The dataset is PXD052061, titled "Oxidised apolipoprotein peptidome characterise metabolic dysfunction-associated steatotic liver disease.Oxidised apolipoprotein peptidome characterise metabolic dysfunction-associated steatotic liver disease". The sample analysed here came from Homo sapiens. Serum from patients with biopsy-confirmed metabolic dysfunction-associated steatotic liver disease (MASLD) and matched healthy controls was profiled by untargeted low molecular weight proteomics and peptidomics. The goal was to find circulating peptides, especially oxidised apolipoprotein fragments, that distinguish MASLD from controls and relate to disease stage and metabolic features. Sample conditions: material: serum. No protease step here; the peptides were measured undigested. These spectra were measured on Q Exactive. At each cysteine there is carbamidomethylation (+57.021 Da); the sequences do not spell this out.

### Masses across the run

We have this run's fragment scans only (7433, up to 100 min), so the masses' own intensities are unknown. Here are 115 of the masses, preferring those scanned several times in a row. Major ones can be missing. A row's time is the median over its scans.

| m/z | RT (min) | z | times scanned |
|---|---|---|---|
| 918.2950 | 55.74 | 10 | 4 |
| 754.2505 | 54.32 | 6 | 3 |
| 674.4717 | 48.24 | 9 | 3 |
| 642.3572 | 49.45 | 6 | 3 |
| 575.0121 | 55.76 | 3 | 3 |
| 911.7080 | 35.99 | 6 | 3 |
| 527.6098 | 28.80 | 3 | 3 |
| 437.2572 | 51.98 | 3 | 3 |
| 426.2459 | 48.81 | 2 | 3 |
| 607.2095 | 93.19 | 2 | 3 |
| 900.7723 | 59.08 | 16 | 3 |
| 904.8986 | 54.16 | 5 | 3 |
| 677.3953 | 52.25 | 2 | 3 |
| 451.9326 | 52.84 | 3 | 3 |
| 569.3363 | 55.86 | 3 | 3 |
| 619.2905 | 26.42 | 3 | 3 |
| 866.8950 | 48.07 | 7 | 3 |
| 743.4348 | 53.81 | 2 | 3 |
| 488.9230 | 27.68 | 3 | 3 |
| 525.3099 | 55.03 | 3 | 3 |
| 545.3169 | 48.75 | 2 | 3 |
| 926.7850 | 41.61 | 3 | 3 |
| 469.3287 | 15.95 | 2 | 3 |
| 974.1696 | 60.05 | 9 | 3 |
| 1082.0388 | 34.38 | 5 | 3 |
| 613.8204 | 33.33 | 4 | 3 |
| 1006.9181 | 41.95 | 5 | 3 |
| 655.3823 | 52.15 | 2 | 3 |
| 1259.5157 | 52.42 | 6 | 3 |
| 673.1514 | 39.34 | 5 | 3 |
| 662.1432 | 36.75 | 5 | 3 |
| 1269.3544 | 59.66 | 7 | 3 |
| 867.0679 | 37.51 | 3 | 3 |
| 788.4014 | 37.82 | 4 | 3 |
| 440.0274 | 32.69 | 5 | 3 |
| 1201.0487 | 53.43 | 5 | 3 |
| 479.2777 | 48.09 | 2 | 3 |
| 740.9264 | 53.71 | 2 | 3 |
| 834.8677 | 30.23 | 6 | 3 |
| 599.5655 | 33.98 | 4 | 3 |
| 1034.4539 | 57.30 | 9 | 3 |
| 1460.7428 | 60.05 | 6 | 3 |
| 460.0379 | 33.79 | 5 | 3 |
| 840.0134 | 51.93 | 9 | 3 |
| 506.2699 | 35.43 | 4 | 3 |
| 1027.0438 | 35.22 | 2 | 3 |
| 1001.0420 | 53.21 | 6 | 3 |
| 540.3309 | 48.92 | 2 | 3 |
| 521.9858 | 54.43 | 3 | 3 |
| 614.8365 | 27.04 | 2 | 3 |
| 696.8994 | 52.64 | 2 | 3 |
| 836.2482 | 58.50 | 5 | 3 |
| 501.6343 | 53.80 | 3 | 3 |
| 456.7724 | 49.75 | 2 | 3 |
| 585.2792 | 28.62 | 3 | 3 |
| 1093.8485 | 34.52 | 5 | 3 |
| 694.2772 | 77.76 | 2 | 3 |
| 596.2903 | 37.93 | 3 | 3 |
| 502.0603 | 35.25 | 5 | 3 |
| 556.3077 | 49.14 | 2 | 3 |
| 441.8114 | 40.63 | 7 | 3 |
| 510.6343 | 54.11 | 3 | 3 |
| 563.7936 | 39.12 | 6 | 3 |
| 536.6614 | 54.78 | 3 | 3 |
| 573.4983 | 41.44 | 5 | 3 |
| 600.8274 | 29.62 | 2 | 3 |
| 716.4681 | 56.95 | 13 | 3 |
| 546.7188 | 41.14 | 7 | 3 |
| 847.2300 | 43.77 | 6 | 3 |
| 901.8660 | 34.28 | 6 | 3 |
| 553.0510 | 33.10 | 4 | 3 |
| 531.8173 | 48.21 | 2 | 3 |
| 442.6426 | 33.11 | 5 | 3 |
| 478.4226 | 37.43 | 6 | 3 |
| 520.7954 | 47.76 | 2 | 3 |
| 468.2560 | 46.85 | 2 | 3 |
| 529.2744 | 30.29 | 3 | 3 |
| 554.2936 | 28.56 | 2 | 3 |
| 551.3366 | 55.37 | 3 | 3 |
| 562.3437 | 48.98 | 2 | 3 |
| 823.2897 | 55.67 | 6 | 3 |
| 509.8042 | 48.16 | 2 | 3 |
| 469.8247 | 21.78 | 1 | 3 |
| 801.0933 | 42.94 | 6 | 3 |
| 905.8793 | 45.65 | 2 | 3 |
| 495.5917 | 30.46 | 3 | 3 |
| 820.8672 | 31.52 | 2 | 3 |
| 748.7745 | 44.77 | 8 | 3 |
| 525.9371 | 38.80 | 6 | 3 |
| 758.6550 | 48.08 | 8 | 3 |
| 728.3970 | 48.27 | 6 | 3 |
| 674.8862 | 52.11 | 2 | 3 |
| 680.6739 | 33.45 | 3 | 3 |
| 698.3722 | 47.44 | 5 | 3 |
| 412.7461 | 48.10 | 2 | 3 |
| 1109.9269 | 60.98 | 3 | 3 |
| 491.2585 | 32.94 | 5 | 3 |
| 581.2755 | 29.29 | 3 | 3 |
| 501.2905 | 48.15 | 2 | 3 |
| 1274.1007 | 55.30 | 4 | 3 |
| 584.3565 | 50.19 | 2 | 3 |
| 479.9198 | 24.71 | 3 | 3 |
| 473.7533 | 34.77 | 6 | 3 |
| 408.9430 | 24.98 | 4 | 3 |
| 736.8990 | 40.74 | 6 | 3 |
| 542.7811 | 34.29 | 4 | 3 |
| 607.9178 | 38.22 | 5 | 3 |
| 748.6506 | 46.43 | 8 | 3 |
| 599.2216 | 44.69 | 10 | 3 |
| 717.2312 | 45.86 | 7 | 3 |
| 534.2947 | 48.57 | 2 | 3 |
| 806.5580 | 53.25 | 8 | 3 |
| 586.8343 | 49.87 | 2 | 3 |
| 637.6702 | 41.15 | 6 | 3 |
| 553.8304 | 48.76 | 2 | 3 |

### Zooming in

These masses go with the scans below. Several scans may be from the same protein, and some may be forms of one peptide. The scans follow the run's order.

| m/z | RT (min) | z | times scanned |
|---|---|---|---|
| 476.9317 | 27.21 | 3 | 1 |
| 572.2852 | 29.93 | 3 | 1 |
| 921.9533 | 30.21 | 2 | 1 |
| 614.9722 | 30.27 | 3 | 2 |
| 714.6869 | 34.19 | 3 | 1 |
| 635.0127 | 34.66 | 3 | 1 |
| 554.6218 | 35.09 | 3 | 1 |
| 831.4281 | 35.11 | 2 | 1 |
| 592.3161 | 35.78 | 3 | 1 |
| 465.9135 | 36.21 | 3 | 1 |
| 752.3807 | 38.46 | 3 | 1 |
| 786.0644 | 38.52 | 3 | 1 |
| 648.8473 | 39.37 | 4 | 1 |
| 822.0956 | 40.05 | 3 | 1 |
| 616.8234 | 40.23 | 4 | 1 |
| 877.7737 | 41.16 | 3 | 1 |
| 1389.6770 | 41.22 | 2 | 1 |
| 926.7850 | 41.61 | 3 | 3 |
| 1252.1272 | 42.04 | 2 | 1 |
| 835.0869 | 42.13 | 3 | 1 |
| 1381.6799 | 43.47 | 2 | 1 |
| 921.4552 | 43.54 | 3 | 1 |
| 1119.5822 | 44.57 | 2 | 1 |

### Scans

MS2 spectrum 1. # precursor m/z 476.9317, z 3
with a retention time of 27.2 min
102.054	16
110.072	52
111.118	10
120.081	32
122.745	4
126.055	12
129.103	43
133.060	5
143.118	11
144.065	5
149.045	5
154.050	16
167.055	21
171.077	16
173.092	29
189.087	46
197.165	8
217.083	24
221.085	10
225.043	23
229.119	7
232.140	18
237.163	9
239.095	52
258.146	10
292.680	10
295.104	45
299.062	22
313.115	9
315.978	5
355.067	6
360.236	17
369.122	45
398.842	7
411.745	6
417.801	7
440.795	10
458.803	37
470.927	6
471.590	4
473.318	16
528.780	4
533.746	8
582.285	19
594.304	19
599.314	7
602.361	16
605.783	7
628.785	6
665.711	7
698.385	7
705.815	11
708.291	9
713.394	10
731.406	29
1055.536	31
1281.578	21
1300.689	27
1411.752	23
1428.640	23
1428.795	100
Peak labels: y2 +GR = 232.14; y3 +K = 360.24; y4 +L = 473.32; y4++ = 237.16; y5 +E = 602.36; y6 +E = 731.41; y10++ = 594.30; y11 +I = 1300.69; b5 = 599.31; b6 +V = 698.39; y5-H2O++ = 292.68; y6-H2O = 713.39; b5-NH3 = 582.29; precursor-H2O+++ = 470.93; Imm-E = 102.05
Rank 1: KIDQNVEELKGR
Estimated probability: 99%
Protein: Apolipoprotein A-IV (APOA4, P06727)

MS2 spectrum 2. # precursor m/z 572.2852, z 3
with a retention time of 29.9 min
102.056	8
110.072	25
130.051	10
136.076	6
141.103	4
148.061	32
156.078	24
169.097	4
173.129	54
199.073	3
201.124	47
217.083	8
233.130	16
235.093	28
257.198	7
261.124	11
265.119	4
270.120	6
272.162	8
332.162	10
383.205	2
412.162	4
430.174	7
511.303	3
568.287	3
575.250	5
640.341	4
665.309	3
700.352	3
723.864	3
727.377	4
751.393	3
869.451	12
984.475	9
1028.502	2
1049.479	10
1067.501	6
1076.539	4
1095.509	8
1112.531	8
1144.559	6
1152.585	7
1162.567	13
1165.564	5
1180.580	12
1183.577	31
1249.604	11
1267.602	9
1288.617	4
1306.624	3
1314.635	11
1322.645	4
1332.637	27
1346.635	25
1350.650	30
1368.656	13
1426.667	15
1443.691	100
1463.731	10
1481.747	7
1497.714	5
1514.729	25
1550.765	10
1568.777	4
Peak labels: y1 +H = 156.08; y2 +N = 270.12; y3 +L = 383.21; y4 +K = 511.30; y5 +E = 640.34; y7 +TQ = 869.45; y8 +D = 984.48; y9 +Q = 1112.53; y10 +A = 1183.58; y11 +Y = 1346.64; y12 +P = 1443.69; y13 +A = 1514.73; b2 +SL = 201.12; b3 +A = 272.16; b12 = 1332.64; y9-NH3 = 1095.51; y10-H2O = 1165.56; y11-NH3++ = 665.31; y12-NH3 = 1426.67; y13-NH3 = 1497.71; b12-H2O = 1314.64; a2 = 173.13; int. AP-CO = 141.10; int. AP = 169.10; int. DT-H2O = 199.07; int. DT = 217.08; int. PY-CO = 233.13; int. PY = 261.12; int. APY = 332.16; int. PYAQD = 575.25; Imm-E = 102.06; Imm-H = 110.07; Imm-Y = 136.08
Rank 1: SLAPYAQDTQEKLNH
Estimated probability: 99%
Protein: Apolipoprotein A-IV (APOA4, P06727)
Looks chimeric with: EYHAKATEHLSTLSE, 3+, precursor 572.61. Ions: y1 = 148.06; y2 = 235.09; b3 = 430.17; b9 = 1067.50; b10 = 1180.58; b12 = 1368.66; b13 = 1481.75; b14 = 1568.78

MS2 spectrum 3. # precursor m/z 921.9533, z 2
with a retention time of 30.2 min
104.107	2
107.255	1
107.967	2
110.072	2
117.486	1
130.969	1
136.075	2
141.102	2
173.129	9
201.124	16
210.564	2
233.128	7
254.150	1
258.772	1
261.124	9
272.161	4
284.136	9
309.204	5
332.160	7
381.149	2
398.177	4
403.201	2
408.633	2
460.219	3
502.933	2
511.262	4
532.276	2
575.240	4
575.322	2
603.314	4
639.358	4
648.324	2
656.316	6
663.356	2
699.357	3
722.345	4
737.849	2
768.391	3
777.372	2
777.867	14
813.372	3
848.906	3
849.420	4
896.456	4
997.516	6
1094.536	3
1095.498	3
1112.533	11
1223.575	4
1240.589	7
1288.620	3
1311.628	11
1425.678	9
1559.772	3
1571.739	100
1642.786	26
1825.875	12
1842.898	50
Compared with scan 2, this peptide measures about 128.06 Da heavier. The peaks in common include scan 2's b2 and b3. Shifted by that mass: that scan's y1 to 284.14 (y2 here), y2 to 398.18 (y3 here), y3 to 511.26 (y4 here), y4 to 639.36 (y5 here), y5 to 768.39 (y6 here).
Peak labels: y2 +HQ = 284.14; y3 +N = 398.18; y4 +L = 511.26; y5 +K = 639.36; y6 +E = 768.39; y7 +Q = 896.46; y8 +T = 997.52; y9 +D = 1112.53; y10 +Q = 1240.59; y11 +A = 1311.63; y11++ = 656.32; y12++ +Y = 737.85; y13 +P = 1571.74; y14 +A = 1642.79; b2 +SL = 201.12; b3 +A = 272.16; b5 +PY = 532.28; b6 +A = 603.31; b14 = 1559.77; y3-NH3 = 381.15; y9-NH3 = 1095.50; y10-NH3 = 1223.58; y13-H2O++ = 777.37; y13-NH3++ = 777.87; y14-NH3++ = 813.37; b3-H2O = 254.15; a2 = 173.13; a6 = 575.32; precursor = 1842.90; int. PY-CO = 233.13; int. PY = 261.12; int. APY = 332.16; int. APYA = 403.20; int. PYAQ = 460.22; Imm-H = 110.07; Imm-Y = 136.08
Rank 1: SLAPYAQDTQEKLNHQ
Estimated probability: 99%
Protein: Apolipoprotein A-IV (APOA4, P06727)

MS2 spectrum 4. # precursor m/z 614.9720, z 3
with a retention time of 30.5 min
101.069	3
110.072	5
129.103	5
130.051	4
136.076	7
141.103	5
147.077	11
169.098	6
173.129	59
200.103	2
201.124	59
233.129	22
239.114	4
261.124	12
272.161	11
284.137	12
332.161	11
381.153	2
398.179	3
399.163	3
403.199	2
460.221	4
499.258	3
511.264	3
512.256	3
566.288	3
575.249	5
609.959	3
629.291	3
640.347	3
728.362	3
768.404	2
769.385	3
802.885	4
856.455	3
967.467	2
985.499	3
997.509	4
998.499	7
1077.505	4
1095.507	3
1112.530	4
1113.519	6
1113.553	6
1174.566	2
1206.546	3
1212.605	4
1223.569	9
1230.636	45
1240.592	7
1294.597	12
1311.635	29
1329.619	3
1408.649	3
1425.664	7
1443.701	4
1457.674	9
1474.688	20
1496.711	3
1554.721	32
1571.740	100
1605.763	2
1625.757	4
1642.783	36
Same neutral mass as scan 3, in a different charge state and at about the same time. Recurring here: that scan's y4, y6, y8, y9, y10, y11, y13 and y14.
Peak labels: y1 +Q = 147.08; y2 +H = 284.14; y3 +N = 398.18; y4 +L = 511.26; y6 +EK = 768.40; y8 +TQ = 997.51; y8++ = 499.26; y9 +D = 1112.53; y10 +Q = 1240.59; y11 +A = 1311.64; y12 +Y = 1474.69; y13 +P = 1571.74; y14 +A = 1642.78; b2 +SL = 201.12; b3 +A = 272.16; y1-NH3 = 130.05; y3-NH3 = 381.15; y9-NH3 = 1095.51; y10-NH3 = 1223.57; y11-NH3 = 1294.60; y12-NH3 = 1457.67; y13-NH3 = 1554.72; y14-NH3 = 1625.76; a2 = 173.13; int. AP-CO = 141.10; int. AP = 169.10; int. AQ = 200.10; int. PY-CO = 233.13; int. PY = 261.12; int. APY = 332.16; int. APYA = 403.20; int. PYAQ = 460.22; int. PYAQD = 575.25; Imm-H = 110.07; Imm-Y = 136.08
Rank 1: SLAPYAQDTQEKLNHQ
Estimated probability: 99%
Protein: Apolipoprotein A-IV (APOA4, P06727)

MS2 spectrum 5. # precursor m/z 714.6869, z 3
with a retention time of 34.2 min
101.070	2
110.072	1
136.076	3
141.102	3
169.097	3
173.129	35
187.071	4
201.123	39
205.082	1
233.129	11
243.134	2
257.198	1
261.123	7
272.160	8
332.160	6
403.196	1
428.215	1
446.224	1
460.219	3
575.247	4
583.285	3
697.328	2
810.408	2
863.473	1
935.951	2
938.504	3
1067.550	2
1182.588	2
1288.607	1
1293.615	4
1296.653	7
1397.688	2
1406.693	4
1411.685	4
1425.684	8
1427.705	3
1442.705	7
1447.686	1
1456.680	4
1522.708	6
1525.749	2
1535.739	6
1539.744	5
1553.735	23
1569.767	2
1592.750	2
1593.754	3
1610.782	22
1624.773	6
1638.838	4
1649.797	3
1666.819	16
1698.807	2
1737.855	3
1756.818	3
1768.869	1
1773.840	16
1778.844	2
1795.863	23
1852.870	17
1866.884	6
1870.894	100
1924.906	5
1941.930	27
Relative to scan 4, this peptide measures about 299.14 Da heavier. The peaks in common include that scan's b2 and b3. Shifted by that mass: scan 4's y1 to 446.22 (y4 here), y2 to 583.29 (y5 here), y3 to 697.33 (y6 here), y4 to 810.41 (y7 here), y6 to 1067.55 (y9 here).
Peak labels: y2 +EG = 205.08; y4 +QL = 446.22; y5 +H = 583.29; y6 +N = 697.33; y7 +L = 810.41; y8 +K = 938.50; y9 +E = 1067.55; y11 +TQ = 1296.65; y12 +D = 1411.69; y13 +Q = 1539.74; y14 +A = 1610.78; y15 +Y = 1773.84; y16 +P = 1870.89; y16++ = 935.95; y17 +A = 1941.93; b2 +SL = 201.12; b3 +A = 272.16; y2-H2O = 187.07; y4-H2O = 428.22; y13-NH3 = 1522.71; y14-NH3 = 1593.75; y15-NH3 = 1756.82; y16-H2O = 1852.87; y17-NH3 = 1924.91; b13-H2O = 1427.71; a2 = 173.13; int. AP-CO = 141.10; int. AP = 169.10; int. PY-CO = 233.13; int. LE = 243.13; int. PY = 261.12; int. APY = 332.16; int. APYA = 403.20; int. PYAQ = 460.22; int. PYAQD = 575.25; Imm-Q = 101.07; Imm-H = 110.07; Imm-Y = 136.08
Rank 1: SLAPYAQDTQEKLNHQLEG
Estimated probability: 99%
Protein: Apolipoprotein A-IV (APOA4, P06727)

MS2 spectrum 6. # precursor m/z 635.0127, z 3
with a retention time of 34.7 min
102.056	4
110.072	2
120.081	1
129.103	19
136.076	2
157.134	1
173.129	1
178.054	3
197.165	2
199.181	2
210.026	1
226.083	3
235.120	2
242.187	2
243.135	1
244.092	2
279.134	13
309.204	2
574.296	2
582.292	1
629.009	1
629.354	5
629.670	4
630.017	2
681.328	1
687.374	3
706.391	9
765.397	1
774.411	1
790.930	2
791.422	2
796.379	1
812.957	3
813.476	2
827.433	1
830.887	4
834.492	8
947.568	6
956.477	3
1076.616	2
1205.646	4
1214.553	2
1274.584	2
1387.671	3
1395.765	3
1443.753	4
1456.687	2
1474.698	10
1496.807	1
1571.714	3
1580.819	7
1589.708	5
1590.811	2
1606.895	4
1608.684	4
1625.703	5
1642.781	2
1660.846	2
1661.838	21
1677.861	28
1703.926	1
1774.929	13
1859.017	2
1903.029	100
Compared with scan 1, this peptide measures about 474.24 Da heavier. Shifted by that mass: scan 1's y2 to 706.39 (y6 here), y3 to 834.49 (y7 here), y4 to 947.57 (y8 here), y5 to 1076.62 (y9 here), y6 to 1205.65 (y10 here).
Peak labels: y2 +PY = 279.13; y6 = 706.39; y7 +K = 834.49; y8 +L = 947.57; y9 +E = 1076.62; y10 +E = 1205.65; y14 = 1661.84; y15 +I = 1774.93; b2 +KI = 242.19; b4++ +DQ = 243.14; b7 +NVE = 827.43; b8 +E = 956.48; b14++ = 812.96; y13-NH3++ = 765.40; b5-NH3 = 582.29; b14-H2O = 1606.90; b15-H2O = 1703.93; precursor-H2O+++ = 629.01; precursor = 1903.03; Imm-E = 102.06; Imm-Y = 136.08
Rank 1: KIDQNVEELKGRLTPY
Estimated probability: 99%
Protein: Apolipoprotein A-IV (APOA4, P06727)

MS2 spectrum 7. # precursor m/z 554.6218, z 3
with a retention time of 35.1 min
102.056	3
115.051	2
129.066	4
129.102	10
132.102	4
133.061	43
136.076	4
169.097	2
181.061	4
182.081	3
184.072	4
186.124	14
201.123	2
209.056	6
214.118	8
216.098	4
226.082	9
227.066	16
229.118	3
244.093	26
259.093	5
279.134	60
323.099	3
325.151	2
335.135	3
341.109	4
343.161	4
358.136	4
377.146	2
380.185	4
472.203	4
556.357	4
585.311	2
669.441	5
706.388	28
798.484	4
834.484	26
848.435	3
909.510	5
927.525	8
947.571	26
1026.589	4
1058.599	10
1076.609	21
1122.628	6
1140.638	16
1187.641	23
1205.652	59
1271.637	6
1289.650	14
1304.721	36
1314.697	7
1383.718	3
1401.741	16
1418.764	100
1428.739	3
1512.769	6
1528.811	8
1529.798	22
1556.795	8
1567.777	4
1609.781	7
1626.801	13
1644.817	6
Compared with scan 6, the neutral mass is about 241.17 Da lighter. Recurring here: scan 6's y2, y6, y7, y8, y9 and y10.
Peak labels: y1 +Y = 182.08; y2 +P = 279.13; y3 +T = 380.19; y6 +GRL = 706.39; y7 +K = 834.48; y8 +L = 947.57; y9 +E = 1076.61; y10 +E = 1205.65; y11 +V = 1304.72; y12 +N = 1418.76; b2 +DQ = 244.09; b3 +N = 358.14; b12 = 1383.72; y9-H2O = 1058.60; y10-H2O = 1187.64; y12-NH3 = 1401.74; y13-H2O = 1528.81; y13-NH3 = 1529.80; b2-H2O = 226.08; b2-NH3 = 227.07; b3-NH3 = 341.11; a2 = 216.10; int. KG = 186.12; int. VE-CO = 201.12; int. NV = 214.12; int. VE = 229.12; int. EE = 259.09; int. NVE-H2O = 325.15; int. NVE = 343.16; int. NVEE = 472.20; Imm-E = 102.06; Imm-Y = 136.08
Rank 1: DQNVEELKGRLTPY
Estimated probability: 99%
Protein: Apolipoprotein A-IV (APOA4, P06727)

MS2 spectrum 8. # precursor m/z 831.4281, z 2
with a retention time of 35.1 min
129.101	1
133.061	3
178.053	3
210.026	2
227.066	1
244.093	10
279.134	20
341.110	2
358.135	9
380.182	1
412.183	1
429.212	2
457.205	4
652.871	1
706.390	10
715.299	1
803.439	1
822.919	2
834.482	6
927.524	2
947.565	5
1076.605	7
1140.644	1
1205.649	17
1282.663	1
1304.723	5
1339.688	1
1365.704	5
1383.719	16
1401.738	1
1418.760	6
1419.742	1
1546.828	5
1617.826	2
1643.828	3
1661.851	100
Same neutral mass as scan 7, in a different charge state and at about the same time. Recurring here: scan 7's y3, y6, y7, y8, y9, y10, y11 and y12.
Peak labels: y2 +PY = 279.13; y3 +T = 380.18; y6 +GRL = 706.39; y7 +K = 834.48; y8 +L = 947.57; y9 +E = 1076.61; y10 +E = 1205.65; y11 +V = 1304.72; y11++ = 652.87; y12 +N = 1418.76; y13 +Q = 1546.83; b2 +DQ = 244.09; b3 +N = 358.14; b4 +V = 457.21; b6 +EE = 715.30; b11 = 1282.66; b12 +T = 1383.72; y12-NH3 = 1401.74; b2-NH3 = 227.07; b3-NH3 = 341.11; b12-H2O = 1365.70; a4 = 429.21; precursor-NH3++ = 822.92; precursor = 1661.85
Rank 1: DQNVEELKGRLTPY
Estimated probability: 99%
Protein: Apolipoprotein A-IV (APOA4, P06727)

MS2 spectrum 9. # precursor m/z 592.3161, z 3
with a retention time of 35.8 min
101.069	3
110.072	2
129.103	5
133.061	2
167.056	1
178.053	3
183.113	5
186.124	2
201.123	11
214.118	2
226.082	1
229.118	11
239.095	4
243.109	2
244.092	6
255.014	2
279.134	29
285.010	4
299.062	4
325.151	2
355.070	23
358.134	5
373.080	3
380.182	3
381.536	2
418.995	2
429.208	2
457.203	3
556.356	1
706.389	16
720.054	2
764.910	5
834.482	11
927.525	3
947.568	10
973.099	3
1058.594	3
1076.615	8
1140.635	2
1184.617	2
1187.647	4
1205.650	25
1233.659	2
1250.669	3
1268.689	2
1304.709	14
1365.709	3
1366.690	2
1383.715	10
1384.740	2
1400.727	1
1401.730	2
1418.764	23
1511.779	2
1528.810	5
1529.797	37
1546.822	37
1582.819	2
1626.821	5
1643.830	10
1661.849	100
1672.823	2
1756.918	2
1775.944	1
Compared with scan 7, this peptide measures about 113.08 Da heavier. The peaks in common include scan 7's y2, y3, y6, y7, y8, y9, y10 and y12.
Peak labels: y2 +PY = 279.13; y3 +T = 380.18; y6 +GRL = 706.39; y7 +K = 834.48; y8 +L = 947.57; y9 +E = 1076.62; y10 +E = 1205.65; y12 +NV = 1418.76; y13 +Q = 1546.82; y14 +D = 1661.85; b2 +ID = 229.12; y9-H2O = 1058.59; y10-H2O = 1187.65; y12-NH3 = 1401.73; y13-H2O = 1528.81; y13-NH3 = 1529.80; y13-H2O++ = 764.91; y14-H2O = 1643.83; a2 = 201.12; int. KG = 186.12; int. NV = 214.12; int. QN = 243.11; int. DQ = 244.09; int. DQN = 358.13; int. DQNV = 457.20
Rank 1: IDQNVEELKGRLTPY
Estimated probability: 99%
Protein: Apolipoprotein A-IV (APOA4, P06727)

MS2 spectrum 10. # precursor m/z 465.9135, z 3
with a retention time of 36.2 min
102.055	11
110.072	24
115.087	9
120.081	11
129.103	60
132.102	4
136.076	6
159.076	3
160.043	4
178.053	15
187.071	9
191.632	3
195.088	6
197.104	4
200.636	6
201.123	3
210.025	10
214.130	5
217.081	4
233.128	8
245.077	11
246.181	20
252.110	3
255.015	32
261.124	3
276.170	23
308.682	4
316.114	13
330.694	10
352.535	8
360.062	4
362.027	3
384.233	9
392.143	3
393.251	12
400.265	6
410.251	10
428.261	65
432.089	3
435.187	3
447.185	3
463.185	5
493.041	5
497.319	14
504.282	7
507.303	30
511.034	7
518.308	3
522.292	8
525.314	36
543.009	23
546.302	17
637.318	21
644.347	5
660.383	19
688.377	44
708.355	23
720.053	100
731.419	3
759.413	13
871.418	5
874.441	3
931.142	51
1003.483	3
Peak labels: y2 +KV = 246.18; y3 +F = 393.25; y4 +E = 522.29; y5 +D = 637.32; y6 +A = 708.36; y7 +Y = 871.42; b2 +GR = 214.13; b4 +LT = 428.26; b5 +P = 525.31; b6 +Y = 688.38; b7 +A = 759.41; b8 +D = 874.44; b9 +E = 1003.48; y4-H2O = 504.28; b2-NH3 = 197.10; b4-H2O = 410.25; b5-H2O = 507.30; a4 = 400.27; a5 = 497.32; a6 = 660.38; a7 = 731.42; int. ADE = 316.11; int. DEF = 392.14; int. PYAD = 447.19; int. ADEF = 463.19; Imm-E = 102.06; Imm-F = 120.08; Imm-Y = 136.08
Rank 1: GRLTPYADEFKV
Estimated probability: 99%
Protein: Apolipoprotein A-IV (APOA4, P06727)

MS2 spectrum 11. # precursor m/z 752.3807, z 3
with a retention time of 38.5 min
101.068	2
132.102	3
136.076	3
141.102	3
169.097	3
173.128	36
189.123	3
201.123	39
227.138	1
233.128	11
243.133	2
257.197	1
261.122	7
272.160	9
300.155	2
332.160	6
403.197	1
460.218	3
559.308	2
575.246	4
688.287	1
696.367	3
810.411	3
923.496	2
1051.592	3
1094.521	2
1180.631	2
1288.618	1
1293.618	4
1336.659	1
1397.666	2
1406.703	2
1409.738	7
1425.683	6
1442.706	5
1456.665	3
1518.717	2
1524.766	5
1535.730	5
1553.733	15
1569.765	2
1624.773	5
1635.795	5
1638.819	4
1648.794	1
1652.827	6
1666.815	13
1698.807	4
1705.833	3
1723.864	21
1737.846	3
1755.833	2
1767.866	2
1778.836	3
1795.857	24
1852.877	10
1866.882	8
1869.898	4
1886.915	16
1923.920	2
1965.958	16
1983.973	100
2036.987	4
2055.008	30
Against scan 5, the neutral mass is about 113.08 Da heavier. Shared peaks include that scan's b2 and b3. Shifted by that mass: that scan's y4 to 559.31 (y5 here), y5 to 696.37 (y6 here), y6 to 810.41 (y7 here), y7 to 923.50 (y8 here), y8 to 1051.59 (y9 here).
Peak labels: y1 +L = 132.10; y2 +G = 189.12; y5 +QLE = 559.31; y6 +H = 696.37; y7 +N = 810.41; y8 +L = 923.50; y9 +K = 1051.59; y10 +E = 1180.63; y12 +TQ = 1409.74; y13 +D = 1524.77; y14 +Q = 1652.83; y15 +A = 1723.86; y16 +Y = 1886.92; y17 +P = 1983.97; y18 +A = 2055.01; b2 +SL = 201.12; b3 +A = 272.16; y3-H2O = 300.16; y14-NH3 = 1635.80; y15-H2O = 1705.83; y16-NH3 = 1869.90; y17-H2O = 1965.96; y18-H2O = 2036.99; a2 = 173.13; int. AP-CO = 141.10; int. AP = 169.10; int. PY-CO = 233.13; int. LE = 243.13; int. PY = 261.12; int. APY = 332.16; int. APYA = 403.20; int. PYAQ = 460.22; int. PYAQD = 575.25; Imm-Y = 136.08
Rank 1: SLAPYAQDTQEKLNHQLEGL
Estimated probability: 99%
Protein: Apolipoprotein A-IV (APOA4, P06727)

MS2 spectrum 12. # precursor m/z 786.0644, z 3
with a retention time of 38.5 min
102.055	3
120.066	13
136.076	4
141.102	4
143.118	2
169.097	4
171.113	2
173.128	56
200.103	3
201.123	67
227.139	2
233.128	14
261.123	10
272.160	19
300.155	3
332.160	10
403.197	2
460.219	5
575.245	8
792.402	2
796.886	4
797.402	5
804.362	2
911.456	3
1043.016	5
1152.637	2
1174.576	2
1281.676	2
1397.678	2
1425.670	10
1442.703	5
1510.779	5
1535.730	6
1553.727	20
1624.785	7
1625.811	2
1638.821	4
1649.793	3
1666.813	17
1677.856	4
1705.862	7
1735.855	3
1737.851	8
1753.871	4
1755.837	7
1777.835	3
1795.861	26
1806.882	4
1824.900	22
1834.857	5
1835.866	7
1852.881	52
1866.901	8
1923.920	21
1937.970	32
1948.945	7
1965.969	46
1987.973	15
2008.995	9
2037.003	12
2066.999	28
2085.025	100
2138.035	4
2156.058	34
Against scan 11, the neutral mass is about 101.05 Da heavier. The peaks in common include that scan's b2 and b3. Moved by the same mass: scan 11's y7 to 911.46 (y8 here), y9 to 1152.64 (y10 here), y10 to 1281.68 (y11 here), y12 to 1510.78 (y13 here), y13 to 1625.81 (y14 here).
Peak labels: y1 +T = 120.07; y8 = 911.46; y10 +KL = 1152.64; y11 +E = 1281.68; y13 +TQ = 1510.78; y14 +D = 1625.81; y15 +Q = 1753.87; y17 +YA = 1987.97; y18 +P = 2085.03; y18++ = 1043.02; y19 +A = 2156.06; b2 +SL = 201.12; b3 +A = 272.16; b16 = 1824.90; b17 +L = 1937.97; b18 +E = 2067.00; y1-H2O = 102.06; y15-H2O = 1735.86; y19-H2O = 2138.04; b16-H2O = 1806.88; a2 = 173.13; int. AP-CO = 141.10; int. GL-CO = 143.12; int. AP = 169.10; int. GL = 171.11; int. AQ = 200.10; int. PY-CO = 233.13; int. PY = 261.12; int. LEG = 300.16; int. APY = 332.16; int. APYA = 403.20; int. PYAQ = 460.22; int. PYAQD = 575.25; Imm-Y = 136.08
Rank 1: SLAPYAQDTQEKLNHQLEGLT
Estimated probability: 99%
Protein: Apolipoprotein A-IV (APOA4, P06727)

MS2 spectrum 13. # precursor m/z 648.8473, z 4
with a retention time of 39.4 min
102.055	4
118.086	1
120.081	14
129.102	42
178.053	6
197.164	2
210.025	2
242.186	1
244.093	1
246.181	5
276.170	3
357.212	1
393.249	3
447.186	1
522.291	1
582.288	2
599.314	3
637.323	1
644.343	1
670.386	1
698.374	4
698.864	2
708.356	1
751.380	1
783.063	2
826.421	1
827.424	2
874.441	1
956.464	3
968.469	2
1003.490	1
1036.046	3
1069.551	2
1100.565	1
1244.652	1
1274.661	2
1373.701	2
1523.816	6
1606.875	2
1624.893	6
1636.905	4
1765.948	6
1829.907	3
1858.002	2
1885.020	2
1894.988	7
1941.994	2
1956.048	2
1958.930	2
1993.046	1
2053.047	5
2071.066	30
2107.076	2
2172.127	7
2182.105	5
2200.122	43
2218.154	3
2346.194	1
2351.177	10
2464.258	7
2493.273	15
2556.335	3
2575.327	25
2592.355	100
Relative to scan 6, this peptide measures about 689.34 Da heavier. Recurring here: scan 6's b2, b7 and b8. Shifted by that mass: scan 6's y2 to 968.47 (y8 here), y7 to 1523.82 (y13 here), y8 to 1636.91 (y14 here), y9 to 1765.95 (y15 here), y10 to 1894.99 (y16 here).
Peak labels: y1 +V = 118.09; y2 +K = 246.18; y3 +F = 393.25; y4 +E = 522.29; y5 +D = 637.32; y6 +A = 708.36; y8 +PY = 968.47; y13 = 1523.82; y14 +L = 1636.91; y15 +E = 1765.95; y16 +E = 1894.99; y20 = 2351.18; y21 +I = 2464.26; b2 +KI = 242.19; b3 +D = 357.21; b5 +QN = 599.31; b6 +V = 698.37; b7 +E = 827.42; b8 +E = 956.46; b9 +L = 1069.55; b14 = 1624.89; b16 +PY = 1885.02; b17 +A = 1956.05; b18 +D = 2071.07; b18++ = 1036.05; b19 +E = 2200.12; b19++ = 1100.57; b20+++ +F = 783.06; y19-H2O = 2218.15; b5-NH3 = 582.29; b14-H2O = 1606.88; b18-H2O = 2053.05; b19-H2O = 2182.11; a6 = 670.39; a19 = 2172.13; precursor-H2O++++ = 644.34; precursor = 2592.36; int. DQ = 244.09; int. FK = 276.17; int. PYAD = 447.19; Imm-E = 102.06; Imm-F = 120.08
Rank 1: KIDQNVEELKGRLTPYADEFKV
Estimated probability: 99%
Protein: Apolipoprotein A-IV (APOA4, P06727)

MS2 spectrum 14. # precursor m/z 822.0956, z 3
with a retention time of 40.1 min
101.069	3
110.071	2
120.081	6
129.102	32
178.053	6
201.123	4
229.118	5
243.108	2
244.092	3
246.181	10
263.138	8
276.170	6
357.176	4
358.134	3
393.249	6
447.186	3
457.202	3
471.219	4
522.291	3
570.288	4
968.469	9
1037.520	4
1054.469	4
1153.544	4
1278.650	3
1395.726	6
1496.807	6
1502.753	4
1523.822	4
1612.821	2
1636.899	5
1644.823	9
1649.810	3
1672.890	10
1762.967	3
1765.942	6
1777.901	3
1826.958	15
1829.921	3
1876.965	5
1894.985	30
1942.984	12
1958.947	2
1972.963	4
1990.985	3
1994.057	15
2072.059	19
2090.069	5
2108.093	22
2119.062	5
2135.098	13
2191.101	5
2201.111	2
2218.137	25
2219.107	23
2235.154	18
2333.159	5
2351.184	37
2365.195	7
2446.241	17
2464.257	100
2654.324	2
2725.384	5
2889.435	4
Compared with scan 13, this peptide measures about 128.10 Da lighter. Shared peaks include that scan's y3, y4, y8, y13, y14, y15, y16 and y20. Shifted by that mass: that scan's b3 to 229.12 (b2 here), b5 to 471.22 (b4 here), b6 to 570.29 (b5 here), b14 to 1496.81 (b13 here), b18 to 1942.98 (b17 here).
Peak labels: y2 +KV = 246.18; y3 +F = 393.25; y4 +E = 522.29; y8 = 968.47; y12 = 1395.73; y13 +K = 1523.82; y14 +L = 1636.90; y15 +E = 1765.94; y16 +E = 1894.99; y17 +V = 1994.06; y18 +N = 2108.09; y20 +DQ = 2351.18; b2 +ID = 229.12; b3 +Q = 357.18; b4 +N = 471.22; b5 +V = 570.29; b13 = 1496.81; b17 = 1942.98; b19 +EF = 2219.11; y16-H2O = 1876.97; y19-H2O = 2218.14; y20-H2O = 2333.16; a2 = 201.12; a19 = 2191.10; precursor = 2464.26; int. QN = 243.11; int. DQ = 244.09; int. FK = 276.17; int. DQN = 358.13; int. PYAD = 447.19; int. DQNV = 457.20; Imm-Q = 101.07; Imm-F = 120.08
Rank 1: IDQNVEELKGRLTPYADEFKV
Estimated probability: 99%
Protein: Apolipoprotein A-IV (APOA4, P06727)

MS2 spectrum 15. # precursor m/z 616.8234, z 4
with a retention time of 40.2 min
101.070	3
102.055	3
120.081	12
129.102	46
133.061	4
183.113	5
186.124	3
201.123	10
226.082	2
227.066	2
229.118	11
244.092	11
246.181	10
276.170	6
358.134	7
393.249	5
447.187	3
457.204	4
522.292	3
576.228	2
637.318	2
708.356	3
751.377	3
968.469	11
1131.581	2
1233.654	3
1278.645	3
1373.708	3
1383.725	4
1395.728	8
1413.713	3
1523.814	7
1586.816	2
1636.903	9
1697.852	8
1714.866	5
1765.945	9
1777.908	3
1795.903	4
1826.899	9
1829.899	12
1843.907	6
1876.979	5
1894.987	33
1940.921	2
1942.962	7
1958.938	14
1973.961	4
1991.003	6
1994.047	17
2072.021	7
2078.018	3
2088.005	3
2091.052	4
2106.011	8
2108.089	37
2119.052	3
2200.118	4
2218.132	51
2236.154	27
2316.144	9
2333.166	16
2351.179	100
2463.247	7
Same neutral mass as scan 14, in a different charge state and at about the same time. Shared peaks include scan 14's y12, y13, y14, y15, y16, y17, y18 and y20.
Peak labels: y2 +KV = 246.18; y3 +F = 393.25; y4 +E = 522.29; y5 +D = 637.32; y6 +A = 708.36; y8 +PY = 968.47; y12 = 1395.73; y13 +K = 1523.81; y14 +L = 1636.90; y15 +E = 1765.95; y16 +E = 1894.99; y17 +V = 1994.05; y18 +N = 2108.09; y19 +Q = 2236.15; y20 +D = 2351.18; b2 +ID = 229.12; b18 = 2072.02; y16-H2O = 1876.98; y18-NH3 = 2091.05; y19-H2O = 2218.13; y20-H2O = 2333.17; a2 = 201.12; int. KG = 186.12; int. DQ = 244.09; int. FK = 276.17; int. DQN = 358.13; int. PYAD = 447.19; int. DQNV = 457.20; int. PYADE = 576.23; Imm-Q = 101.07; Imm-E = 102.06; Imm-F = 120.08
Rank 1: IDQNVEELKGRLTPYADEFKV
Estimated probability: 99%
Protein: Apolipoprotein A-IV (APOA4, P06727)

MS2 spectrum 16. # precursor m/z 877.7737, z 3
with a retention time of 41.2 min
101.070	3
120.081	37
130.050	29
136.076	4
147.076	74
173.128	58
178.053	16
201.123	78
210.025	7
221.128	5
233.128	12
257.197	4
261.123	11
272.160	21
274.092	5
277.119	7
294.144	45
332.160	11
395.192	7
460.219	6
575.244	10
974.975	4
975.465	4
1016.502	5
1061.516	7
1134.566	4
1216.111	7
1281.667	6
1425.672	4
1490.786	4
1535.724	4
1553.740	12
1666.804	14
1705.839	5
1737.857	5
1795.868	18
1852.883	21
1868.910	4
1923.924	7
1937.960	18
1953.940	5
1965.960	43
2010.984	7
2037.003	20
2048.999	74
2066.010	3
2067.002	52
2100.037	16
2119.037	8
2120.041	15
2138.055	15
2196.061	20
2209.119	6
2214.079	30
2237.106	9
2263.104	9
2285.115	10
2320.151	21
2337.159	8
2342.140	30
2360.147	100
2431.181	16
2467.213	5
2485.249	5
Compared with scan 12, this peptide measures about 275.13 Da heavier. Shared peaks include that scan's b2, b3, b17 and b18. Shifted by that mass: scan 12's y1 to 395.19 (y3 here), y17 to 2263.10 (y19 here), y18 to 2360.15 (y20 here), y19 to 2431.18 (y21 here).
Peak labels: y1 +Q = 147.08; y2 +F = 294.14; y3 +T = 395.19; y18 = 2100.04; y19 +Y = 2263.10; y20 +P = 2360.15; y21 +A = 2431.18; y21++ = 1216.11; b2 +SL = 201.12; b3 +A = 272.16; b17 = 1937.96; b18 +E = 2067.00; b20 +GL = 2237.11; b22 +TF = 2485.25; y1-NH3 = 130.05; y2-NH3 = 277.12; y11-H2O = 1281.67; y17-H2O = 2010.98; y20-H2O = 2342.14; b18-H2O = 2049.00; b21-H2O = 2320.15; b22-H2O = 2467.21; a2 = 173.13; a20 = 2209.12; int. PY-CO = 233.13; int. PY = 261.12; int. APY = 332.16; int. PYAQ = 460.22; int. PYAQD = 575.24; Imm-Q = 101.07; Imm-F = 120.08; Imm-Y = 136.08
Rank 1: SLAPYAQDTQEKLNHQLEGLTFQ
Estimated probability: 90%
Protein: Apolipoprotein A-IV (APOA4, P06727)

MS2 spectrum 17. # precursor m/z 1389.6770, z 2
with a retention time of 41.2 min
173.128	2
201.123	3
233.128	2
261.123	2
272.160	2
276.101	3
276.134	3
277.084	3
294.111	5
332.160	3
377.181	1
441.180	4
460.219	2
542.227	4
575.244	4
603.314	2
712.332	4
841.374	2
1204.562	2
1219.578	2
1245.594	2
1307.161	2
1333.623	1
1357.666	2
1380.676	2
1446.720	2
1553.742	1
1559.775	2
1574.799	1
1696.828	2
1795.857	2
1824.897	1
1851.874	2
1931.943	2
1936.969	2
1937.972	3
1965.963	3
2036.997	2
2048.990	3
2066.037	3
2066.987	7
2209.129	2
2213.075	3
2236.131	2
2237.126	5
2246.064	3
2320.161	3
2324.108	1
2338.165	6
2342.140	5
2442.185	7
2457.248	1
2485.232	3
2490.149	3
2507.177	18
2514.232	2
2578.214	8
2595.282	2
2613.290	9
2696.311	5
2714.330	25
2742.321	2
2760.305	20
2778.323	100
Compared with scan 16, the neutral mass is about 147.04 Da heavier. Shared peaks include that scan's b2, b3, b17, b20 and b22. Shifted by that mass: scan 16's y1 to 294.11 (y2 here), y2 to 441.18 (y3 here), y3 to 542.23 (y4 here), y20 to 2507.18 (y21 here), y21 to 2578.21 (y22 here).
Peak labels: y2 +QM[Oxidation] = 294.11; y3 +F = 441.18; y4 +T = 542.23; y6 +GL = 712.33; y7 +E = 841.37; y10 +HQL = 1219.58; y11 +N = 1333.62; y13 +KL = 1574.80; y21 = 2507.18; y22 +A = 2578.21; b2 +SL = 201.12; b3 +A = 272.16; b6 +PYA = 603.31; b14 = 1559.78; b15 +H = 1696.83; b16 +Q = 1824.90; b17 +L = 1937.97; b20 +EGL = 2237.13; b21 +T = 2338.17; b22 +F = 2485.23; b23 +Q = 2613.29; b23++ = 1307.16; y2-H2O = 276.10; y2-NH3 = 277.08; y3-CH4SO = 377.18; y21-NH3 = 2490.15; y21-NH3++ = 1245.59; y22-CH4SO = 2514.23; b18-H2O = 2048.99; b21-H2O = 2320.16; b23-H2O = 2595.28; a2 = 173.13; a20 = 2209.13; a22 = 2457.25; precursor-CH4SO++ = 1357.67; precursor-H2O++ = 1380.68; precursor = 2778.32; int. APY = 332.16; int. PYAQ = 460.22; int. PYAQD = 575.24
Rank 1: SLAPYAQDTQEKLNHQLEGLTFQM[Oxidation]
Estimated probability: 99%
Protein: Apolipoprotein A-IV (APOA4, P06727)

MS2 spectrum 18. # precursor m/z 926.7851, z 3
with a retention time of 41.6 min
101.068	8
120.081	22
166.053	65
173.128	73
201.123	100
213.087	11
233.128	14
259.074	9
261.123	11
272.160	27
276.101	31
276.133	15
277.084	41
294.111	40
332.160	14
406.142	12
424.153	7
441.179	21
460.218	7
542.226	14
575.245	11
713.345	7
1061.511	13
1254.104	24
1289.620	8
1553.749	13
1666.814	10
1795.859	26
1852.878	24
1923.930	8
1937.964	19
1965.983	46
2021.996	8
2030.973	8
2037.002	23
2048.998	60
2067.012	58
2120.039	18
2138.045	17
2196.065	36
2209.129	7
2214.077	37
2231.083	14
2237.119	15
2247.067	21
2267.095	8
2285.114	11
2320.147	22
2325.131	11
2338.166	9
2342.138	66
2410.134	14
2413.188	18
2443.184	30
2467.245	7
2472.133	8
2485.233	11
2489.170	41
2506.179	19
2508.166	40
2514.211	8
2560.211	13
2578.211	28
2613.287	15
The same neutral mass as scan 17, at another charge and at about the same time. Recurring here: that scan's b20, b21, b22, b23, y2, y3, y4 and y22.
Peak labels: y1 +M[Oxidation] = 166.05; y2 +Q = 294.11; y3 +F = 441.18; y4 +T = 542.23; y19 = 2247.07; y20 +Y = 2410.13; y21++ +P = 1254.10; y22 +A = 2578.21; y22++ = 1289.62; b2 +SL = 201.12; b3 +A = 272.16; b17 = 1937.96; b18 +E = 2067.01; b20 +GL = 2237.12; b21 +T = 2338.17; b22 +F = 2485.23; b23 +Q = 2613.29; y2-H2O = 276.10; y2-NH3 = 277.08; y3-NH3 = 424.15; y21-CH4SO = 2443.18; y21-H2O = 2489.17; y22-CH4SO = 2514.21; y22-H2O = 2560.21; b18-H2O = 2049.00; b21-H2O = 2320.15; a2 = 173.13; a20 = 2209.13; int. PY-CO = 233.13; int. PY = 261.12; int. FQ = 276.13; int. APY = 332.16; int. PYAQ = 460.22; int. PYAQD = 575.25; Imm-F = 120.08
Rank 1: SLAPYAQDTQEKLNHQLEGLTFQM[Oxidation]
Estimated probability: 90%
Protein: Apolipoprotein A-IV (APOA4, P06727)

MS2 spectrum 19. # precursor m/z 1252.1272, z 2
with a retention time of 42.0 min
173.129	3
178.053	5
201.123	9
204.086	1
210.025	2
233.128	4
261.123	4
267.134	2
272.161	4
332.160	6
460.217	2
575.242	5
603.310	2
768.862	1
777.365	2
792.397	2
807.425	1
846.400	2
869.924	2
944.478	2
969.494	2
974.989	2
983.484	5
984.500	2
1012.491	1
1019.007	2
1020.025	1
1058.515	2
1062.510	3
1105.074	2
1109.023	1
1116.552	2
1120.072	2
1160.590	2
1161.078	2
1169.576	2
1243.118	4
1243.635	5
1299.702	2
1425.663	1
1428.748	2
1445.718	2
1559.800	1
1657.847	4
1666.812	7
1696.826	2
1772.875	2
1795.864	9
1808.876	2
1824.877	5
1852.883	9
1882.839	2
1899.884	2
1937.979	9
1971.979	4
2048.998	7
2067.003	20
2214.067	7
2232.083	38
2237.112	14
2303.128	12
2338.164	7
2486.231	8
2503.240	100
Against scan 16, this peptide measures about 128.06 Da lighter. Shared peaks include scan 16's b2, b3, b17, b18 and b20. Moved by the same mass: that scan's y3 to 267.13 (y2 here), y18 to 1971.98 (y17 here), y20 to 2232.08 (y19 here), y21 to 2303.13 (y20 here).
Peak labels: y2 +TF = 267.13; y7 = 807.43; y8 +H = 944.48; y9 +N = 1058.52; y11 +KL = 1299.70; y12 +E = 1428.75; y14 +TQ = 1657.85; y15 +D = 1772.88; y17 +AQ = 1971.98; y19 +PY = 2232.08; y19++ = 1116.55; y20 +A = 2303.13; b2 +SL = 201.12; b3 +A = 272.16; b6 +PYA = 603.31; b8 +QD = 846.40; b13 = 1445.72; b15 +NH = 1696.83; b16 +Q = 1824.88; b17 +L = 1937.98; b17++ = 969.49; b18 +E = 2067.00; b19++ +G = 1062.51; b20 +L = 2237.11; b21 +T = 2338.16; b21++ = 1169.58; y19-H2O = 2214.07; b18-H2O = 2049.00; b21-H2O++ = 1160.59; b21-NH3++ = 1161.08; a2 = 173.13; precursor-H2O++ = 1243.12; precursor = 2503.24; int. PY-CO = 233.13; int. PY = 261.12; int. APY = 332.16; int. PYAQ = 460.22; int. PYAQD = 575.24
Rank 1: SLAPYAQDTQEKLNHQLEGLTF
Estimated probability: 99%
Protein: Apolipoprotein A-IV (APOA4, P06727)

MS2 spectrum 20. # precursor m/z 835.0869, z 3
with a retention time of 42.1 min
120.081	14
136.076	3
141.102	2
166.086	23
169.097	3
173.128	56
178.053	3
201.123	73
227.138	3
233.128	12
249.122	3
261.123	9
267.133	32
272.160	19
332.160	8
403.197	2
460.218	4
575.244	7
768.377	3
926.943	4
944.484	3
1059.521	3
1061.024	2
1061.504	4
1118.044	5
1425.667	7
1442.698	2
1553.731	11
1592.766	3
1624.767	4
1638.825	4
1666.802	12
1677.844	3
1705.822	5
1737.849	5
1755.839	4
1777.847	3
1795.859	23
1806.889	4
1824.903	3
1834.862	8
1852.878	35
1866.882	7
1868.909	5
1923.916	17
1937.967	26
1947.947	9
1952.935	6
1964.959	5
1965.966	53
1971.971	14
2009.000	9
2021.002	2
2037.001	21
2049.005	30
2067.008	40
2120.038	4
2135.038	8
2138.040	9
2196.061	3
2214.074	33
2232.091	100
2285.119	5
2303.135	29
The same neutral mass as scan 19, at another charge and at about the same time. The peaks in common include scan 19's b3, b17, b18, y2, y8, y17, y19 and y20.
Peak labels: y1 +F = 166.09; y2 +T = 267.13; y8 = 944.48; y17 = 1971.97; y18 +Y = 2135.04; y19 +P = 2232.09; y20 +A = 2303.14; y20+++ = 768.38; b2 +SL = 201.12; b3 +A = 272.16; b17 = 1937.97; b18 +E = 2067.01; y2-H2O = 249.12; y15-NH3 = 1755.84; y19-H2O = 2214.07; y20-H2O = 2285.12; b16-H2O = 1806.89; b18-H2O = 2049.01; a2 = 173.13; int. AP-CO = 141.10; int. AP = 169.10; int. PY-CO = 233.13; int. PY = 261.12; int. APY = 332.16; int. APYA = 403.20; int. PYAQ = 460.22; int. PYAQD = 575.24; Imm-F = 120.08; Imm-Y = 136.08
Rank 1: SLAPYAQDTQEKLNHQLEGLTF
Estimated probability: 90%
Protein: Apolipoprotein A-IV (APOA4, P06727)

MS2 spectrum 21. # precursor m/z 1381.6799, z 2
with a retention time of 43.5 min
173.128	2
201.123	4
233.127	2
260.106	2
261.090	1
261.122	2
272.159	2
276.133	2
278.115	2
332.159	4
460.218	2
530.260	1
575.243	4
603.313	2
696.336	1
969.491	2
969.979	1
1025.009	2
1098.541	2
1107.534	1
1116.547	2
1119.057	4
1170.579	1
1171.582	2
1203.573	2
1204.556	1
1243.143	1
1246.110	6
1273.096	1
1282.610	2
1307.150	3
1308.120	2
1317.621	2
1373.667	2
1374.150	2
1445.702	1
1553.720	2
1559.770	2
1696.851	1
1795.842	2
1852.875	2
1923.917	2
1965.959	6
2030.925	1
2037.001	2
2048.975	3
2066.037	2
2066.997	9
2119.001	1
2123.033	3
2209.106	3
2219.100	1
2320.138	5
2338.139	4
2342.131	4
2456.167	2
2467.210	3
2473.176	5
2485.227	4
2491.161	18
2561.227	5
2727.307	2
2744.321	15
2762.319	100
Relative to scan 18, the neutral mass is about 15.99 Da lighter. Recurring here: that scan's b2, b3, b18, b21 and b22. Moved by the same mass, divided by the ion's charge: that scan's y2 to 278.12, y21++ to 1246.11.
Peak labels: y2 +QM = 278.12; y6 = 696.34; y10 = 1203.57; y11 +N = 1317.62; y21 = 2491.16; y21++ = 1246.11; b2 +SL = 201.12; b3 +A = 272.16; b6 +PYA = 603.31; b11 = 1204.56; b13 +KL = 1445.70; b14 +N = 1559.77; b15 +H = 1696.85; b17++ +QL = 969.49; b18 +E = 2067.00; b20++ +GL = 1119.06; b21 +T = 2338.14; b22 +F = 2485.23; b22++ = 1243.14; b23++ +Q = 1307.15; y2-H2O = 260.11; y2-NH3 = 261.09; y19-NH3++ = 1107.53; y21-H2O = 2473.18; y22-NH3++ = 1273.10; b18-H2O = 2048.98; b18-H2O++ = 1025.01; b20-H2O = 2219.10; b21-H2O = 2320.14; b22-H2O = 2467.21; a2 = 173.13; precursor = 2762.32; int. APY = 332.16; int. PYAQ = 460.22; int. PYAQD = 575.24
Rank 1: SLAPYAQDTQEKLNHQLEGLTFQM
Estimated probability: 99%
Protein: Apolipoprotein A-IV (APOA4, P06727)

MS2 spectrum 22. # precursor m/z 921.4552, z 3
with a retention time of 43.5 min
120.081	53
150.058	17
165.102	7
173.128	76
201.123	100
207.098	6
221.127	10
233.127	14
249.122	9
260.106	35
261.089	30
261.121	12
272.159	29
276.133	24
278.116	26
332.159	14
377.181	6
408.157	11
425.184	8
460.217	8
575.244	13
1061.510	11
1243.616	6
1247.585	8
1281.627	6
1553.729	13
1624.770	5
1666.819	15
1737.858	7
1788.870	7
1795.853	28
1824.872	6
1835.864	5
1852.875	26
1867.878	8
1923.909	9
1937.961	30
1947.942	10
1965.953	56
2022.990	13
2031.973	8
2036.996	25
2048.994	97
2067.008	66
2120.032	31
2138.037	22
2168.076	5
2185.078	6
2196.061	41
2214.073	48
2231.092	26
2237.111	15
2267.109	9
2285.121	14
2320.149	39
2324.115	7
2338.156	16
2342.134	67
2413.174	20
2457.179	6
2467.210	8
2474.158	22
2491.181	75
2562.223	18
Same neutral mass as scan 21, at another charge and at about the same time. Shared peaks include scan 21's b2, b3, b18, b21, y2 and y21.
Peak labels: y1 +M = 150.06; y2 +Q = 278.12; y3 +F = 425.18; y17 = 2031.97; y21 = 2491.18; y22 +A = 2562.22; b2 +SL = 201.12; b3 +A = 272.16; b16 = 1824.87; b17 +L = 1937.96; b18 +E = 2067.01; b20 +GL = 2237.11; b21 +T = 2338.16; y2-H2O = 260.11; y2-NH3 = 261.09; y3-NH3 = 408.16; y21-NH3 = 2474.16; b18-H2O = 2048.99; b21-H2O = 2320.15; b22-H2O = 2467.21; a2 = 173.13; int. TF-CO = 221.13; int. PY-CO = 233.13; int. TF = 249.12; int. PY = 261.12; int. FQ = 276.13; int. APY = 332.16; int. TFQ = 377.18; int. PYAQ = 460.22; int. PYAQD = 575.24; Imm-F = 120.08
Rank 1: SLAPYAQDTQEKLNHQLEGLTFQM
Estimated probability: 90%
Protein: Apolipoprotein A-IV (APOA4, P06727)

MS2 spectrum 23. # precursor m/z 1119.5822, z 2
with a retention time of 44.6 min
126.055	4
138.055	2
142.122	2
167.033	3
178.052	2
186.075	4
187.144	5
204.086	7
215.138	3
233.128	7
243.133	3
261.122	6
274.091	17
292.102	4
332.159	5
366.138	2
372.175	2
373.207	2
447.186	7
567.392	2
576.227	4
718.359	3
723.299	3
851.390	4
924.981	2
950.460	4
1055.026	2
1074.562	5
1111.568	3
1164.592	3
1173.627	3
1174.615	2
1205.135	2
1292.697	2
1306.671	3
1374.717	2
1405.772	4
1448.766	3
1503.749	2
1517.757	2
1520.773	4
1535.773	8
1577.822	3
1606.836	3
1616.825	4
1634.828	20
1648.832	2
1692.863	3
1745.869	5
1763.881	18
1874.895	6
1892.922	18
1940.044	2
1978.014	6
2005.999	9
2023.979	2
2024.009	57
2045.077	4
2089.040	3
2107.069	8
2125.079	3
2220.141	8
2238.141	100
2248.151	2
Peak labels: y6 = 718.36; y9 +KID = 1074.56; y10 +V = 1173.63; y13 +EFK = 1577.82; y14 +D = 1692.86; y15 +A = 1763.88; y17 +PY = 2024.01; y18 +T = 2125.08; b2 +LT = 215.14; b10 = 1164.59; b11 +K = 1292.70; b12 +I = 1405.77; b13 +D = 1520.77; b14 +Q = 1648.83; b16++ +TV = 924.98; b17 +E = 1978.01; b18 +E = 2107.07; y2-H2O = 243.13; y3-H2O = 372.18; y15-H2O = 1745.87; y17-H2O = 2006.00; b13-NH3 = 1503.75; b18-H2O = 2089.04; a2 = 187.14; precursor = 2238.14; int. PYA = 332.16; int. PYAD = 447.19; int. PYADE = 576.23; int. PYADEF = 723.30
Rank 1: LTPYADEFKVKIDQTVEEL
Estimated probability: 99%
Protein: Apolipoprotein A-IV (APOA4, P06727)

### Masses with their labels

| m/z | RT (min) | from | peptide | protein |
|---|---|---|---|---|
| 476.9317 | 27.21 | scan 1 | KIDQNVEELKGR | APOA4 |
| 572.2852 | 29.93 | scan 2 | SLAPYAQDTQEKLNH | APOA4 |
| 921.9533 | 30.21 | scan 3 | SLAPYAQDTQEKLNHQ | APOA4 |
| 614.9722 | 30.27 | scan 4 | SLAPYAQDTQEKLNHQ | APOA4 |
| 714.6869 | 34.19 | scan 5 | SLAPYAQDTQEKLNHQLEG | APOA4 |
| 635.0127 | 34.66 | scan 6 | KIDQNVEELKGRLTPY | APOA4 |
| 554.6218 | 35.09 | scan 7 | DQNVEELKGRLTPY | APOA4 |
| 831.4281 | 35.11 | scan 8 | DQNVEELKGRLTPY | APOA4 |
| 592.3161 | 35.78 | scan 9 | IDQNVEELKGRLTPY | APOA4 |
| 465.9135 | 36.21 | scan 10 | GRLTPYADEFKV | APOA4 |
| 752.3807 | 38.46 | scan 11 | SLAPYAQDTQEKLNHQLEGL | APOA4 |
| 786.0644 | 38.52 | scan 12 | SLAPYAQDTQEKLNHQLEGLT | APOA4 |
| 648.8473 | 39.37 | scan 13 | KIDQNVEELKGRLTPYADEFKV | APOA4 |
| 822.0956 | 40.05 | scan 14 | IDQNVEELKGRLTPYADEFKV | APOA4 |
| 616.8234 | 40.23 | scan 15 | IDQNVEELKGRLTPYADEFKV | APOA4 |
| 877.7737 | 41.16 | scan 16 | SLAPYAQDTQEKLNHQLEGLTFQ | APOA4 |
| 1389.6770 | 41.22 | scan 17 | SLAPYAQDTQEKLNHQLEGLTFQM[Oxidation] | APOA4 |
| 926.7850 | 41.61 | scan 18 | SLAPYAQDTQEKLNHQLEGLTFQM[Oxidation] | APOA4 |
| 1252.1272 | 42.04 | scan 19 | SLAPYAQDTQEKLNHQLEGLTF | APOA4 |
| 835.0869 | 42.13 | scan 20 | SLAPYAQDTQEKLNHQLEGLTF | APOA4 |
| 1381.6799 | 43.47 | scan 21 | SLAPYAQDTQEKLNHQLEGLTFQM | APOA4 |
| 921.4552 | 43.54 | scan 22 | SLAPYAQDTQEKLNHQLEGLTFQM | APOA4 |
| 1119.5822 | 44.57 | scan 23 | LTPYADEFKVKIDQTVEEL | APOA4 |

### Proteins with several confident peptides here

- Scans 1, 2, 3, 4, 5, 6, 7, 8, 9, 10, 11, 12, 13, 14, 15, 16, 17, 18, 19, 20, 21, 22 and 23: 16 peptides of Apolipoprotein A-IV (APOA4, P06727). These scans cover residues 189-219 and 222-245 of its 396 residues.